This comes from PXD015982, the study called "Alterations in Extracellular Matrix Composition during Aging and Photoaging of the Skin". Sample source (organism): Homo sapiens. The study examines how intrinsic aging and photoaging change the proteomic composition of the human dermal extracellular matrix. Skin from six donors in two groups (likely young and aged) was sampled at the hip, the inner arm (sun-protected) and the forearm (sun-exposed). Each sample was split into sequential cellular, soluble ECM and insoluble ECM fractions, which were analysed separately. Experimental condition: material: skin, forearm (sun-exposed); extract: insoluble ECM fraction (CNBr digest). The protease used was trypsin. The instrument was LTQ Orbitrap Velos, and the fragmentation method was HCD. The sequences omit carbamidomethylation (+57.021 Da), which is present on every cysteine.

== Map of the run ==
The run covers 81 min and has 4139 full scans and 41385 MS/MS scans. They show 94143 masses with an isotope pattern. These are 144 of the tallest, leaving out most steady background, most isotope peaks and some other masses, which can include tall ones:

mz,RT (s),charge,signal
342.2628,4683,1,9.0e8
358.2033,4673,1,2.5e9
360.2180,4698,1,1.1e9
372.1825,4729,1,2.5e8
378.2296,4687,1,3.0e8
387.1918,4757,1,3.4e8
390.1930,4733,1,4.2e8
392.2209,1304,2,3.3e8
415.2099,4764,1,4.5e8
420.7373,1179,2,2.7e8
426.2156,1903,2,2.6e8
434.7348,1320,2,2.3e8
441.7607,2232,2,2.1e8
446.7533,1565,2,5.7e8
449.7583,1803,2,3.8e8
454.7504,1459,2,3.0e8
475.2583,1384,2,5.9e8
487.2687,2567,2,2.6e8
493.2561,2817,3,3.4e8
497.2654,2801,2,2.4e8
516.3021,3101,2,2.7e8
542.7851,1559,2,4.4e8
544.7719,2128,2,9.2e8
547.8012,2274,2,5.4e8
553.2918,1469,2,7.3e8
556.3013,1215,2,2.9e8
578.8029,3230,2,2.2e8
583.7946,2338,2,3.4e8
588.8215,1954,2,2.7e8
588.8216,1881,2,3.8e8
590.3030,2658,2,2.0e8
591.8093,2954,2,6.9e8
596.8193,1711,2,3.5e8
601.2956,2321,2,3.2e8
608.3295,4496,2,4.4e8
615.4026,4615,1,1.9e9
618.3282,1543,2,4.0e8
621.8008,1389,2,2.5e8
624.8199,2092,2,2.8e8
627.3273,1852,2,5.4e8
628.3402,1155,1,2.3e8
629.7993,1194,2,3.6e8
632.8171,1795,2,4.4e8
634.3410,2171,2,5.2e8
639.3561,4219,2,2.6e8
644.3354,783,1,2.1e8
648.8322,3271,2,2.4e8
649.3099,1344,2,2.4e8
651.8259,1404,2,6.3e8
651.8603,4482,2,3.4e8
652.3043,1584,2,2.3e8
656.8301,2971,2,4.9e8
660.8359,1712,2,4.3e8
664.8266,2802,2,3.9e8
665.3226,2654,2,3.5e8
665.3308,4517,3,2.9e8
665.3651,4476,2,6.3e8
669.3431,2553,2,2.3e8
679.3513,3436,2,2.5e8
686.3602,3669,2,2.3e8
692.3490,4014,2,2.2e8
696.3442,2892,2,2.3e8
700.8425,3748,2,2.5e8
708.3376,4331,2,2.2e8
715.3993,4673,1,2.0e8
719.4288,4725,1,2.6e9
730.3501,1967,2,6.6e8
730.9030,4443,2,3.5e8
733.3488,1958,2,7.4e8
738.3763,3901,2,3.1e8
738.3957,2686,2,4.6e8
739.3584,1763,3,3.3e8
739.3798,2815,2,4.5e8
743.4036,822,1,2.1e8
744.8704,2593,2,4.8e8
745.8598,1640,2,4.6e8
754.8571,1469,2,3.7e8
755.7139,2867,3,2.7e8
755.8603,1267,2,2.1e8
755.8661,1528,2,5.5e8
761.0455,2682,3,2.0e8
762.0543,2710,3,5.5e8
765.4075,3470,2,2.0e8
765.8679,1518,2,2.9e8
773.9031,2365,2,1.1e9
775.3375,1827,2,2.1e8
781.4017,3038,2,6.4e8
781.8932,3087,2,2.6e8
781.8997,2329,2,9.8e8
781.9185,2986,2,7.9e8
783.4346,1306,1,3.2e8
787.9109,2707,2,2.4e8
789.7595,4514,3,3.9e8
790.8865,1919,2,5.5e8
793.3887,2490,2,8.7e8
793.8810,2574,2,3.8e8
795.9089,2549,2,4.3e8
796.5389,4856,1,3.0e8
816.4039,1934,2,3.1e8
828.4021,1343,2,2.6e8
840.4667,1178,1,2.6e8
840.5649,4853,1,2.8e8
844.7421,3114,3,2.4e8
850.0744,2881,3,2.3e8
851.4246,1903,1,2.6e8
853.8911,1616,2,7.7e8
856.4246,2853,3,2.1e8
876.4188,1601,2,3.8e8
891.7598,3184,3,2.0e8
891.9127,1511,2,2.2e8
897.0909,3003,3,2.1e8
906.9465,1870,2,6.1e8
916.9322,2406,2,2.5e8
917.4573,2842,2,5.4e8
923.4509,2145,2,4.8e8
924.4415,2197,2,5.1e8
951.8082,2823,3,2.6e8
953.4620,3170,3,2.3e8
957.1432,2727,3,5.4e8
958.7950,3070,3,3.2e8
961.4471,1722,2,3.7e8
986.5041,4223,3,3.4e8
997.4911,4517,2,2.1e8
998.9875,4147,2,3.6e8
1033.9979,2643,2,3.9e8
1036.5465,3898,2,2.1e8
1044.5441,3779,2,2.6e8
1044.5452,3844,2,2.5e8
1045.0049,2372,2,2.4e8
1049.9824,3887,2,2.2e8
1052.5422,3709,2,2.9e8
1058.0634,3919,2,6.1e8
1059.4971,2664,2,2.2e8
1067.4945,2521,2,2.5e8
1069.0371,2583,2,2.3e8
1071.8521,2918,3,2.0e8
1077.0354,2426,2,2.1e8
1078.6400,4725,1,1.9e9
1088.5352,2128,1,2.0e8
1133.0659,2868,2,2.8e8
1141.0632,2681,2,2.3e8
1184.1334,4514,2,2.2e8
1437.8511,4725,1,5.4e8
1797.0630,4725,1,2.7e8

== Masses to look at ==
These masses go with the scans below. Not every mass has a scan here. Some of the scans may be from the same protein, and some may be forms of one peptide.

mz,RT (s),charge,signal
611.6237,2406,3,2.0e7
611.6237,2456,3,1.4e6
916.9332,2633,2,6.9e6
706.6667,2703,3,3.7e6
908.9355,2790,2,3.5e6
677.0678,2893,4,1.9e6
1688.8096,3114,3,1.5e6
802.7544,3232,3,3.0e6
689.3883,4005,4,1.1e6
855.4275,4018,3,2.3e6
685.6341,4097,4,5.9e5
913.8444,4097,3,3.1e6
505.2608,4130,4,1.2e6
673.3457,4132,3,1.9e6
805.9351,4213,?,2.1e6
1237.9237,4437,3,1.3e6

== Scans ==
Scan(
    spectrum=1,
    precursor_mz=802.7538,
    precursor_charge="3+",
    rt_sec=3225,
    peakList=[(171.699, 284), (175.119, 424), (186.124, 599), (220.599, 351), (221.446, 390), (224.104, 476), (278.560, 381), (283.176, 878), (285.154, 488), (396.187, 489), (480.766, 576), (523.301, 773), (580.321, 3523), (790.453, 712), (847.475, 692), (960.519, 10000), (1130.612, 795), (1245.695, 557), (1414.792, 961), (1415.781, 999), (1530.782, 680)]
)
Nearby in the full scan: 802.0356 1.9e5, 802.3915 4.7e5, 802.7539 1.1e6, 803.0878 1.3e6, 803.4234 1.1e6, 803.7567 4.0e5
First choice: GPPGSAGAPGKDGLNGLP[+15.9949]GPIGPPGPR
Reliability: 40%
From: Collagen alpha-1(I) chain (COL1A1, P02452), if the peptide is right
Annotation: [(175.119, "y1"), (523.301, "y5"), (580.321, "y6"), (790.453, "y8"), (847.475, "y9"), (960.519, "y10"), (480.766, "y10++"), (1130.612, "y12"), (1414.792, "y15"), (396.187, "b5"), (186.124, "int. GK"), (283.176, "int. PGK"), (285.154, "int. GLN")]

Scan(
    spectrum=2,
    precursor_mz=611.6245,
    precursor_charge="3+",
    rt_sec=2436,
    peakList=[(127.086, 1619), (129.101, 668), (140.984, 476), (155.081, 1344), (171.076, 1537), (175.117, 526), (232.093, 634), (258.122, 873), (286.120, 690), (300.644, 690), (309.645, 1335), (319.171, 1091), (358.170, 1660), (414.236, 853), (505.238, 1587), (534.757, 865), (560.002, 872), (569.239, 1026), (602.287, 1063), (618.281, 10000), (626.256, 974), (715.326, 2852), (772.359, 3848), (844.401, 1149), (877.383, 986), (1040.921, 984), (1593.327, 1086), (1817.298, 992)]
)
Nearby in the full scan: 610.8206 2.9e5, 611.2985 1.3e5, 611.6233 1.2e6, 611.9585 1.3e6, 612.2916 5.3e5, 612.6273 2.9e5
First choice: GPP[+15.9949]GPM[+15.9949]GPPGLAGPP[+15.9949]GESGR
Reliability: 30%
Competing matches: GP[+15.9949]P[+15.9949]GPMGPPGLAGPP[+15.9949]GESGR (15%); GPP[+15.9949]GP[+15.9949]MGPPGLAGPP[+15.9949]GESGR (15%); GPP[+15.9949]GPMGPP[+15.9949]GLAGPP[+15.9949]GESGR (5%)
Localization is not certain.
From: Collagen alpha-1(I) chain (COL1A1, P02452), if the peptide is right
Annotation (best match): [(175.117, "y1"), (319.171, "y3"), (505.238, "y5"), (618.281, "y6"), (309.645, "y6++"), (715.326, "y7"), (358.170, "y7++"), (772.359, "y8"), (155.081, "b2"), (569.239, "b6"), (626.256, "b7"), (877.383, "b10"), (127.086, "a2"), (171.076, "int. P[+15.9949]G")]

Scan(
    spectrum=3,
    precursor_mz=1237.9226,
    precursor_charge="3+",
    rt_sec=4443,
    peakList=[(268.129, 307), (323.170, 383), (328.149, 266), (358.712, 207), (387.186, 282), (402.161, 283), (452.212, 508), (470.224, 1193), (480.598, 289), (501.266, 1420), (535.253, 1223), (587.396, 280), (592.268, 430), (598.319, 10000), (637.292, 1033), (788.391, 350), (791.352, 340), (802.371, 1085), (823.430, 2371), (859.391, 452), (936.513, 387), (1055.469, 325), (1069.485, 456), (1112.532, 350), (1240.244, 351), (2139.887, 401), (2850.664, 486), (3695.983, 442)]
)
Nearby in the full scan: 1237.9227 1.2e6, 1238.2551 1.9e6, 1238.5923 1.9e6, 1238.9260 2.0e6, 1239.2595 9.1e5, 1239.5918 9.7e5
First choice: TGDAGPVGPP[+15.9949]GP[+15.9949]P[+15.9949]GPPGPP[+15.9949]GPPSAGFDFSFLPQPPQEK
Reliability: 10%
Competing matches: TGDAGPVGP[+15.9949]P[+15.9949]GPP[+15.9949]GPPGPP[+15.9949]GPPSAGFDFSFLPQPPQEK (10%); TGDAGPVGPP[+15.9949]GP[+15.9949]P[+15.9949]GPP[+15.9949]GPPGPPSAGFDFSFLPQPPQEK (10%); TGDAGPVGP[+15.9949]P[+15.9949]GPP[+15.9949]GPP[+15.9949]GPPGPPSAGFDFSFLPQPPQEK (10%)
Localization is not certain.
From: Collagen alpha-1(I) chain (COL1A1, P02452), if the peptide is right
Annotation (best match): [(501.266, "y4"), (598.319, "y5"), (823.430, "y7"), (936.513, "y8"), (402.161, "b5"), (387.186, "y3-NH3"), (637.292, "b8-H2O"), (268.129, "int. GPP[+15.9949]"), (323.170, "int. PQP"), (452.212, "int. PPQE"), (535.253, "int. P[+15.9949]P[+15.9949]GPPG")]

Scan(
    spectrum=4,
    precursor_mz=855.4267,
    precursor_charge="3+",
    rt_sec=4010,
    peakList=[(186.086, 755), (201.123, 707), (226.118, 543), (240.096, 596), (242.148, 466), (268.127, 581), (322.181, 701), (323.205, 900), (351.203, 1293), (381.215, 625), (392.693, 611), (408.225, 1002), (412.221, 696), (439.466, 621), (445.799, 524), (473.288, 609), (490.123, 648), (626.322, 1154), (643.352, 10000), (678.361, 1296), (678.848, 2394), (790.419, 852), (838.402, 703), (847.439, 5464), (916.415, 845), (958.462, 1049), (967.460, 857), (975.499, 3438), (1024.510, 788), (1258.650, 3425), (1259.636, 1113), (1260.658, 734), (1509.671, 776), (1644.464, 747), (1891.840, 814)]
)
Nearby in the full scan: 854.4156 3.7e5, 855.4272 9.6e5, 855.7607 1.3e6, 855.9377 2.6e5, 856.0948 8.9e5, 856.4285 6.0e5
First choice: GQPGPVGPQGYNGPP[+15.9949]GLQGFP[+15.9949]GLQGR
Reliability: 40%
From: Collagen alpha-2(IV) chain (COL4A2, P08572), if the peptide is right
Annotation: [(473.288, "y4"), (643.352, "y6"), (322.181, "y6++"), (790.419, "y7"), (847.439, "y8"), (975.499, "y9"), (1258.650, "y12"), (678.361, "y13++"), (186.086, "b2"), (626.322, "y6-NH3"), (958.462, "y9-NH3"), (226.118, "int. QP"), (242.148, "int. LQ"), (268.127, "int. GPP[+15.9949]"), (351.203, "int. PGPV"), (381.215, "int. PP[+15.9949]GL"), (408.225, "int. PGPVG"), (412.221, "int. P[+15.9949]GLQ")]

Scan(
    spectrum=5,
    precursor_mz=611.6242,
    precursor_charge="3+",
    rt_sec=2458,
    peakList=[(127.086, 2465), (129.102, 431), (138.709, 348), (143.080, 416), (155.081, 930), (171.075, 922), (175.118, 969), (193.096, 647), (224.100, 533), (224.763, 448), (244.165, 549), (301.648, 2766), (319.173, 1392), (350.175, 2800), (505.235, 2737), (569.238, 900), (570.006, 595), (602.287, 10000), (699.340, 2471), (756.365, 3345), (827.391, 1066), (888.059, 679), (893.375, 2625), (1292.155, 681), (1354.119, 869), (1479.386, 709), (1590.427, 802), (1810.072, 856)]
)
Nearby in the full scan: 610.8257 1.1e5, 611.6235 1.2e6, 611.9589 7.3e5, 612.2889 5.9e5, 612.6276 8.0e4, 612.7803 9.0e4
First choice: GPP[+15.9949]GPM[+15.9949]GPP[+15.9949]GLAGPPGESGR
Reliability: 30%
Competing matches: GPP[+15.9949]GP[+15.9949]MGPP[+15.9949]GLAGPPGESGR (15%); GP[+15.9949]P[+15.9949]GPMGPP[+15.9949]GLAGPPGESGR (15%)
Localization is not certain.
From: Collagen alpha-1(I) chain (COL1A1, P02452), if the peptide is right
Annotation (best match): [(175.118, "y1"), (319.173, "y3"), (505.235, "y5"), (602.287, "y6"), (301.648, "y6++"), (699.340, "y7"), (350.175, "y7++"), (756.365, "y8"), (827.391, "y9"), (155.081, "b2"), (569.238, "b6"), (893.375, "b10"), (127.086, "a2"), (143.080, "int. P[+15.9949]G-CO"), (171.075, "int. P[+15.9949]G")]

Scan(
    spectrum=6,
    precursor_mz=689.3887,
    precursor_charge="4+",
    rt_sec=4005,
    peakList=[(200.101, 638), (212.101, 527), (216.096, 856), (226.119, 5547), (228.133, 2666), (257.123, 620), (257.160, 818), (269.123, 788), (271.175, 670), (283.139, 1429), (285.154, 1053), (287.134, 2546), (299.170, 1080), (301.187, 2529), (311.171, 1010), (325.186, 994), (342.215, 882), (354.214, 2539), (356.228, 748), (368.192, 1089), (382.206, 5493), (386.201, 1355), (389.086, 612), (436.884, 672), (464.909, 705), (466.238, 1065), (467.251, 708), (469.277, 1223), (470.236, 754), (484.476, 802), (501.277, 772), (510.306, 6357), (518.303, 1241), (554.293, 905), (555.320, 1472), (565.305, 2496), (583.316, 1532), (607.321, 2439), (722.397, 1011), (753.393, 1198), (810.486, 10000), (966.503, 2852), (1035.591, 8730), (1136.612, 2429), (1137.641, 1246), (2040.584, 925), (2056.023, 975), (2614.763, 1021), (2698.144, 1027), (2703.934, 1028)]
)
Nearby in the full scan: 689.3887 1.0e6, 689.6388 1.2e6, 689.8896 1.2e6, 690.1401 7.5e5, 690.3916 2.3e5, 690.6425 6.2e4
First choice: AGAGLGGVP[+15.9949]GVGGLGVSAGAVVPQPGAGVKPGK
Reliability: 40%
From: Elastin (ELN, P15502), if the peptide is right
Annotation: [(301.187, "y3"), (810.486, "y9"), (1035.591, "y11"), (518.303, "y11++"), (200.101, "b3"), (257.123, "b4"), (583.316, "b8"), (753.393, "b10"), (966.503, "b13"), (1136.612, "b15"), (466.238, "b7-H2O"), (565.305, "b8-H2O"), (216.096, "int. SAG"), (226.119, "int. PGA"), (228.133, "int. GLG"), (283.139, "int. QPG"), (285.154, "int. GLGG"), (287.134, "int. SAGA"), (299.170, "int. GAGL"), (325.186, "int. VPQ"), (356.228, "int. AGVK"), (382.206, "int. PGAGV"), (510.306, "int. PGAGVK")]

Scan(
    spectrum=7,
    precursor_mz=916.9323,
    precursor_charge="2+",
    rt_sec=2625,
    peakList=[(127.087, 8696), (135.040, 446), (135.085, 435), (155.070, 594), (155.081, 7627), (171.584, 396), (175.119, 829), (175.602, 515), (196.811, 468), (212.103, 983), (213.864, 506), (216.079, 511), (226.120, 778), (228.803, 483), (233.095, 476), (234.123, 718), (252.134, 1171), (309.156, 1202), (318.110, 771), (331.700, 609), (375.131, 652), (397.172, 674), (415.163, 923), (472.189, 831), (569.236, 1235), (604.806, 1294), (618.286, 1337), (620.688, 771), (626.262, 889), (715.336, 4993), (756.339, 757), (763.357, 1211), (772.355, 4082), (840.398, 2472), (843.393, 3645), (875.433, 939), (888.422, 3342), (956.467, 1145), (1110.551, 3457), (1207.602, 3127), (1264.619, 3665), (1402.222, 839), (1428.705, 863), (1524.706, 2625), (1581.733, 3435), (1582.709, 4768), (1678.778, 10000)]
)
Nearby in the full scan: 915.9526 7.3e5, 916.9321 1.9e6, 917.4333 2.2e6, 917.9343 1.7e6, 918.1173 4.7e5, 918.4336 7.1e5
First choice: GPPGP[+15.9949]M[+15.9949]GPPGLAGPP[+15.9949]GESGR
Reliability: 75%
From: Collagen alpha-1(I) chain (COL1A1, P02452), if the peptide is right
Annotation: [(175.119, "y1"), (618.286, "y6"), (715.336, "y7"), (772.355, "y8"), (843.393, "y9"), (956.467, "y10"), (1110.551, "y12"), (1207.602, "y13"), (1264.619, "y14"), (1524.706, "y16"), (1581.733, "y17"), (1678.778, "y18"), (888.422, "y19++"), (155.081, "b2"), (252.134, "b3"), (309.156, "b4"), (569.236, "b6"), (626.262, "b7"), (234.123, "b3-H2O"), (127.087, "a2"), (226.120, "int. AGP"), (318.110, "int. GP[+15.9949]M[+15.9949]"), (375.131, "int. GP[+15.9949]M[+15.9949]G"), (397.172, "int. PP[+15.9949]GE"), (415.163, "int. PGP[+15.9949]M[+15.9949]"), (472.189, "int. PGP[+15.9949]M[+15.9949]G")]

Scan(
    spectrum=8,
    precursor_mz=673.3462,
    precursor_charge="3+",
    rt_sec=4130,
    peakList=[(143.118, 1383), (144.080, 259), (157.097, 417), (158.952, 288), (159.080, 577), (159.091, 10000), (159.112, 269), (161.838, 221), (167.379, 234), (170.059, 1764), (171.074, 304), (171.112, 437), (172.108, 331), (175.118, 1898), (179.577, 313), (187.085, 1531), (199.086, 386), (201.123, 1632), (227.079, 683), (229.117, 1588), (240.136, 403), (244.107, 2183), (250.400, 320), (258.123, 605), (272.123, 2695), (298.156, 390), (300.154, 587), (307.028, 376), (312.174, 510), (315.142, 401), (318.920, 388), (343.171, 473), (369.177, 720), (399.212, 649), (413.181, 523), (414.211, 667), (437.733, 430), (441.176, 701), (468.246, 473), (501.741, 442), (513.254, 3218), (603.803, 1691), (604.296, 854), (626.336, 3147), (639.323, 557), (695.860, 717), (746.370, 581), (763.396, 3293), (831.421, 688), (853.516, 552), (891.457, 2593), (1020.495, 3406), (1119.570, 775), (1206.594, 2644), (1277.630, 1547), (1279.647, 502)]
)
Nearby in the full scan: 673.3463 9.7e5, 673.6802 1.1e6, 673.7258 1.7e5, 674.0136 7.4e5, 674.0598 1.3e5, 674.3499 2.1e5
First choice: VAWGVDLASVEQHINSHR
Reliability: 99%
From: Desmoplakin (DSP, P15924)
Annotation: [(175.118, "y1"), (312.174, "y2"), (399.212, "y3"), (513.254, "y4"), (626.336, "y5"), (763.396, "y6"), (891.457, "y7"), (1020.495, "y8"), (1119.570, "y9"), (1206.594, "y10"), (603.803, "y10++"), (1277.630, "y11"), (639.323, "y11++"), (695.860, "y12++"), (831.421, "y15++"), (171.112, "b2"), (414.211, "b4"), (746.370, "y6-NH3"), (501.741, "y8-H2O++"), (143.118, "a2"), (157.097, "int. GV"), (201.123, "int. DL-CO"), (229.117, "int. DL"), (244.107, "int. WG"), (258.123, "int. AW"), (272.123, "int. GVD"), (300.154, "int. DLA"), (159.091, "imm. W")]

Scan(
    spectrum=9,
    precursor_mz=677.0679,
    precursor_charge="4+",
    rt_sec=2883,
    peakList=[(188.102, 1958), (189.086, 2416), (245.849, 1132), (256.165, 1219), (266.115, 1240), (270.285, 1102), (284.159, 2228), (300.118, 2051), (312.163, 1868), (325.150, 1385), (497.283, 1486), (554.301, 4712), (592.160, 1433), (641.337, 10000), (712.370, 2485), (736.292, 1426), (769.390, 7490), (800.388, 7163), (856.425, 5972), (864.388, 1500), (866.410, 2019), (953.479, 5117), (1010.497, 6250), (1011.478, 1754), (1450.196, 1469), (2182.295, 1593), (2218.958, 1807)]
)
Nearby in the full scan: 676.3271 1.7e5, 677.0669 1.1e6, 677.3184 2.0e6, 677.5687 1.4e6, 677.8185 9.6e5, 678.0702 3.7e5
First choice: GFSGLQGPP[+15.9949]GPP[+15.9949]GSP[+15.9949]GEQGPSGASGPAGPR
Reliability: 30%
From: Collagen alpha-1(I) chain (COL1A1, P02452), if the peptide is right
Annotation: [(497.283, "y5"), (554.301, "y6"), (641.337, "y7"), (712.370, "y8"), (769.390, "y9"), (856.425, "y10"), (953.479, "y11"), (1010.497, "y12"), (1011.478, "b11"), (312.163, "y3-NH3"), (300.118, "int. P[+15.9949]GE"), (325.150, "int. GPP[+15.9949]G")]

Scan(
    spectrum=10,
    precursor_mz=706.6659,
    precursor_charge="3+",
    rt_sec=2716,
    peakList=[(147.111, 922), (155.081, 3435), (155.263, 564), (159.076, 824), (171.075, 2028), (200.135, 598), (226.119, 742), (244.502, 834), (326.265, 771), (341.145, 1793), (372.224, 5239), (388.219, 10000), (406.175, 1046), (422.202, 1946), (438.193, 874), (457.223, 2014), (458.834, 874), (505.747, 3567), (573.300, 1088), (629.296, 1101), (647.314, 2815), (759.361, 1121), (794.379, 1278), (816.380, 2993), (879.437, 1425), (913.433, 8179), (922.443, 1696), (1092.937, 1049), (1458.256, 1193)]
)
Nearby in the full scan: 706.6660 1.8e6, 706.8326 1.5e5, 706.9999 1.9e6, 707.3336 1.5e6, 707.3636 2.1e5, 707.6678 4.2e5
First choice: GEPGPP[+15.9949]GPAGFAGPPGADGQP[+15.9949]GAK
Reliability: 30%
From: Collagen alpha-1(I) chain (COL1A1, P02452), if the peptide is right
Annotation: [(147.111, "y1"), (388.219, "y4"), (573.300, "y6"), (759.361, "y8"), (816.380, "y9"), (913.433, "y10"), (457.223, "y10++"), (505.747, "y11++"), (341.145, "b4"), (438.193, "b5"), (159.076, "a2"), (155.081, "int. PG"), (171.075, "int. P[+15.9949]G"), (226.119, "int. GPA"), (422.202, "int. PGPP[+15.9949]G")]

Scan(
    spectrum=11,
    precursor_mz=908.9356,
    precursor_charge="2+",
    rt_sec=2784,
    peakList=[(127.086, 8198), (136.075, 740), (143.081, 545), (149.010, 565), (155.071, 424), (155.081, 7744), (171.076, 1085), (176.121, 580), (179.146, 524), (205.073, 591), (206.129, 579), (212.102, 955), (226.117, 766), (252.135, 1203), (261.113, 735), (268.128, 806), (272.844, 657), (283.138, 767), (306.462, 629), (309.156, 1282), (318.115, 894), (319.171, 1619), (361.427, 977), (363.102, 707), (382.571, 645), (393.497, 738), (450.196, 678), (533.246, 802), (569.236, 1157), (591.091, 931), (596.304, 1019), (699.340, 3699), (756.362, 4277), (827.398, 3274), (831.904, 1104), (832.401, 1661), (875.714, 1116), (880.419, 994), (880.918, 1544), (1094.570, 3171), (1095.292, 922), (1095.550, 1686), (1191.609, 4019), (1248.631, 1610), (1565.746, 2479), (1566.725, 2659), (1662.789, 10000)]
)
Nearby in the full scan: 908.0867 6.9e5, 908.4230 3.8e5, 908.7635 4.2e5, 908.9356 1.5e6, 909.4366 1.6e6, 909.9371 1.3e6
First choice: GPPGP[+15.9949]M[+15.9949]GPPGLAGPPGESGR
Reliability: 60%
Competing matches: GPP[+15.9949]GPM[+15.9949]GPPGLAGPPGESGR (20%); GPP[+15.9949]GP[+15.9949]MGPPGLAGPPGESGR (5%)
Localization is not certain.
From: Collagen alpha-1(I) chain (COL1A1, P02452)
Annotation (best match): [(319.171, "y3"), (699.340, "y7"), (756.362, "y8"), (827.398, "y9"), (1191.609, "y13"), (596.304, "y13++"), (1248.631, "y14"), (1565.746, "y17"), (1662.789, "y18"), (831.904, "y18++"), (880.419, "y19++"), (155.081, "b2"), (252.135, "b3"), (309.156, "b4"), (569.236, "b6"), (127.086, "a2"), (143.081, "int. GP[+15.9949]-CO"), (171.076, "int. GP[+15.9949]"), (226.117, "int. AGP"), (268.128, "int. PGP[+15.9949]"), (832.401, "y18++ isotope"), (880.918, "y19++ isotope")]

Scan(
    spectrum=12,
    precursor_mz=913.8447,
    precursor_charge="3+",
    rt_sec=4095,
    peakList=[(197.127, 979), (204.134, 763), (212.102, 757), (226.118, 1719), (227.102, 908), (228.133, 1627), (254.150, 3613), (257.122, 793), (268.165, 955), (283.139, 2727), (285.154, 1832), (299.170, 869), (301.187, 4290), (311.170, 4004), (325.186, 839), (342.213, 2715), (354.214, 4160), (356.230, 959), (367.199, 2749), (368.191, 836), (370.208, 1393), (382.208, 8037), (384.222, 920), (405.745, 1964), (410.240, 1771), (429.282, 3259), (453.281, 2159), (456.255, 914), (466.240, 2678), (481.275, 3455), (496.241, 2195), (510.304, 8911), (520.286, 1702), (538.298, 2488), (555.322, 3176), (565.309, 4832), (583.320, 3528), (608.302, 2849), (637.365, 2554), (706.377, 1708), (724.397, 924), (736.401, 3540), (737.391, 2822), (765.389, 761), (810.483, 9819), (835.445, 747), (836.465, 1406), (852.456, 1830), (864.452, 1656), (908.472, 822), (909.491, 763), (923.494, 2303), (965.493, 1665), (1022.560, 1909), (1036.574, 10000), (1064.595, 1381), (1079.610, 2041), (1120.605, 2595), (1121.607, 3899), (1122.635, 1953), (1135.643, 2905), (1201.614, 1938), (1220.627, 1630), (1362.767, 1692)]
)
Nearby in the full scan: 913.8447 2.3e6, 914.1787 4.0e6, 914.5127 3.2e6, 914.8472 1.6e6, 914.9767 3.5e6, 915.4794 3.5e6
First choice: AGAGLGGVPGVGGLGVSAGAVVPQ[+0.9840]PGAGVKPGK
Reliability: 90%
From: Elastin (ELN, P15502)
Annotation: [(204.134, "y2"), (301.187, "y3"), (429.282, "y4"), (810.483, "y9"), (405.745, "y9++"), (1036.574, "y11"), (1135.643, "y12"), (1362.767, "y15"), (257.122, "b4"), (370.208, "b5"), (583.320, "b8"), (737.391, "b10"), (836.465, "b11"), (1120.605, "b15"), (466.240, "b7-H2O"), (565.309, "b8-H2O"), (342.213, "a5"), (555.322, "a8"), (226.118, "int. PGA"), (228.133, "int. GLG"), (254.150, "int. GVP"), (283.139, "int. PGAG"), (285.154, "int. GLGG"), (299.170, "int. GAGL"), (311.170, "int. GGVP"), (356.230, "int. AGVK"), (368.191, "int. PGVGG"), (382.208, "int. PGAGV"), (481.275, "int. PGVGGL"), (510.304, "int. PGAGVK")]

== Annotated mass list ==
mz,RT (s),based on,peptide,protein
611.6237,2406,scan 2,GPP[+15.9949]GPM[+15.9949]GPPGLAGPP[+15.9949]GESGR (only a guess),"COL1A1, if the peptide is right"
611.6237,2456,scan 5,GPP[+15.9949]GPM[+15.9949]GPP[+15.9949]GLAGPPGESGR (only a guess),"COL1A1, if the peptide is right"
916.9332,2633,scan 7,GPPGP[+15.9949]M[+15.9949]GPPGLAGPP[+15.9949]GESGR (uncertain),"COL1A1, if the peptide is right"
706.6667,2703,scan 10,GEPGPP[+15.9949]GPAGFAGPPGADGQP[+15.9949]GAK (only a guess),"COL1A1, if the peptide is right"
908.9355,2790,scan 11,GPPGP[+15.9949]M[+15.9949]GPPGLAGPPGESGR (site uncertain),COL1A1
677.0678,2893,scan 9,GFSGLQGPP[+15.9949]GPP[+15.9949]GSP[+15.9949]GEQGPSGASGPAGPR (only a guess),"COL1A1, if the peptide is right"
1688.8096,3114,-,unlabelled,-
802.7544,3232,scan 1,GPPGSAGAPGKDGLNGLP[+15.9949]GPIGPPGPR (only a guess),"COL1A1, if the peptide is right"
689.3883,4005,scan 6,AGAGLGGVP[+15.9949]GVGGLGVSAGAVVPQPGAGVKPGK (only a guess),"ELN, if the peptide is right"
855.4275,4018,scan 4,GQPGPVGPQGYNGPP[+15.9949]GLQGFP[+15.9949]GLQGR (only a guess),"COL4A2, if the peptide is right"
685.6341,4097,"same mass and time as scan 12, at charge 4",AGAGLGGVPGVGGLGVSAGAVVPQ[+0.9840]PGAGVKPGK,ELN
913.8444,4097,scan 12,AGAGLGGVPGVGGLGVSAGAVVPQ[+0.9840]PGAGVKPGK,ELN
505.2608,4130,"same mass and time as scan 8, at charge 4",VAWGVDLASVEQHINSHR,DSP
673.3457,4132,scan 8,VAWGVDLASVEQHINSHR,DSP
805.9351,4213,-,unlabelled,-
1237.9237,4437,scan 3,TGDAGPVGPP[+15.9949]GP[+15.9949]P[+15.9949]GPPGPP[+15.9949]GPPSAGFDFSFLPQPPQEK (only a guess),"COL1A1, if the peptide is right"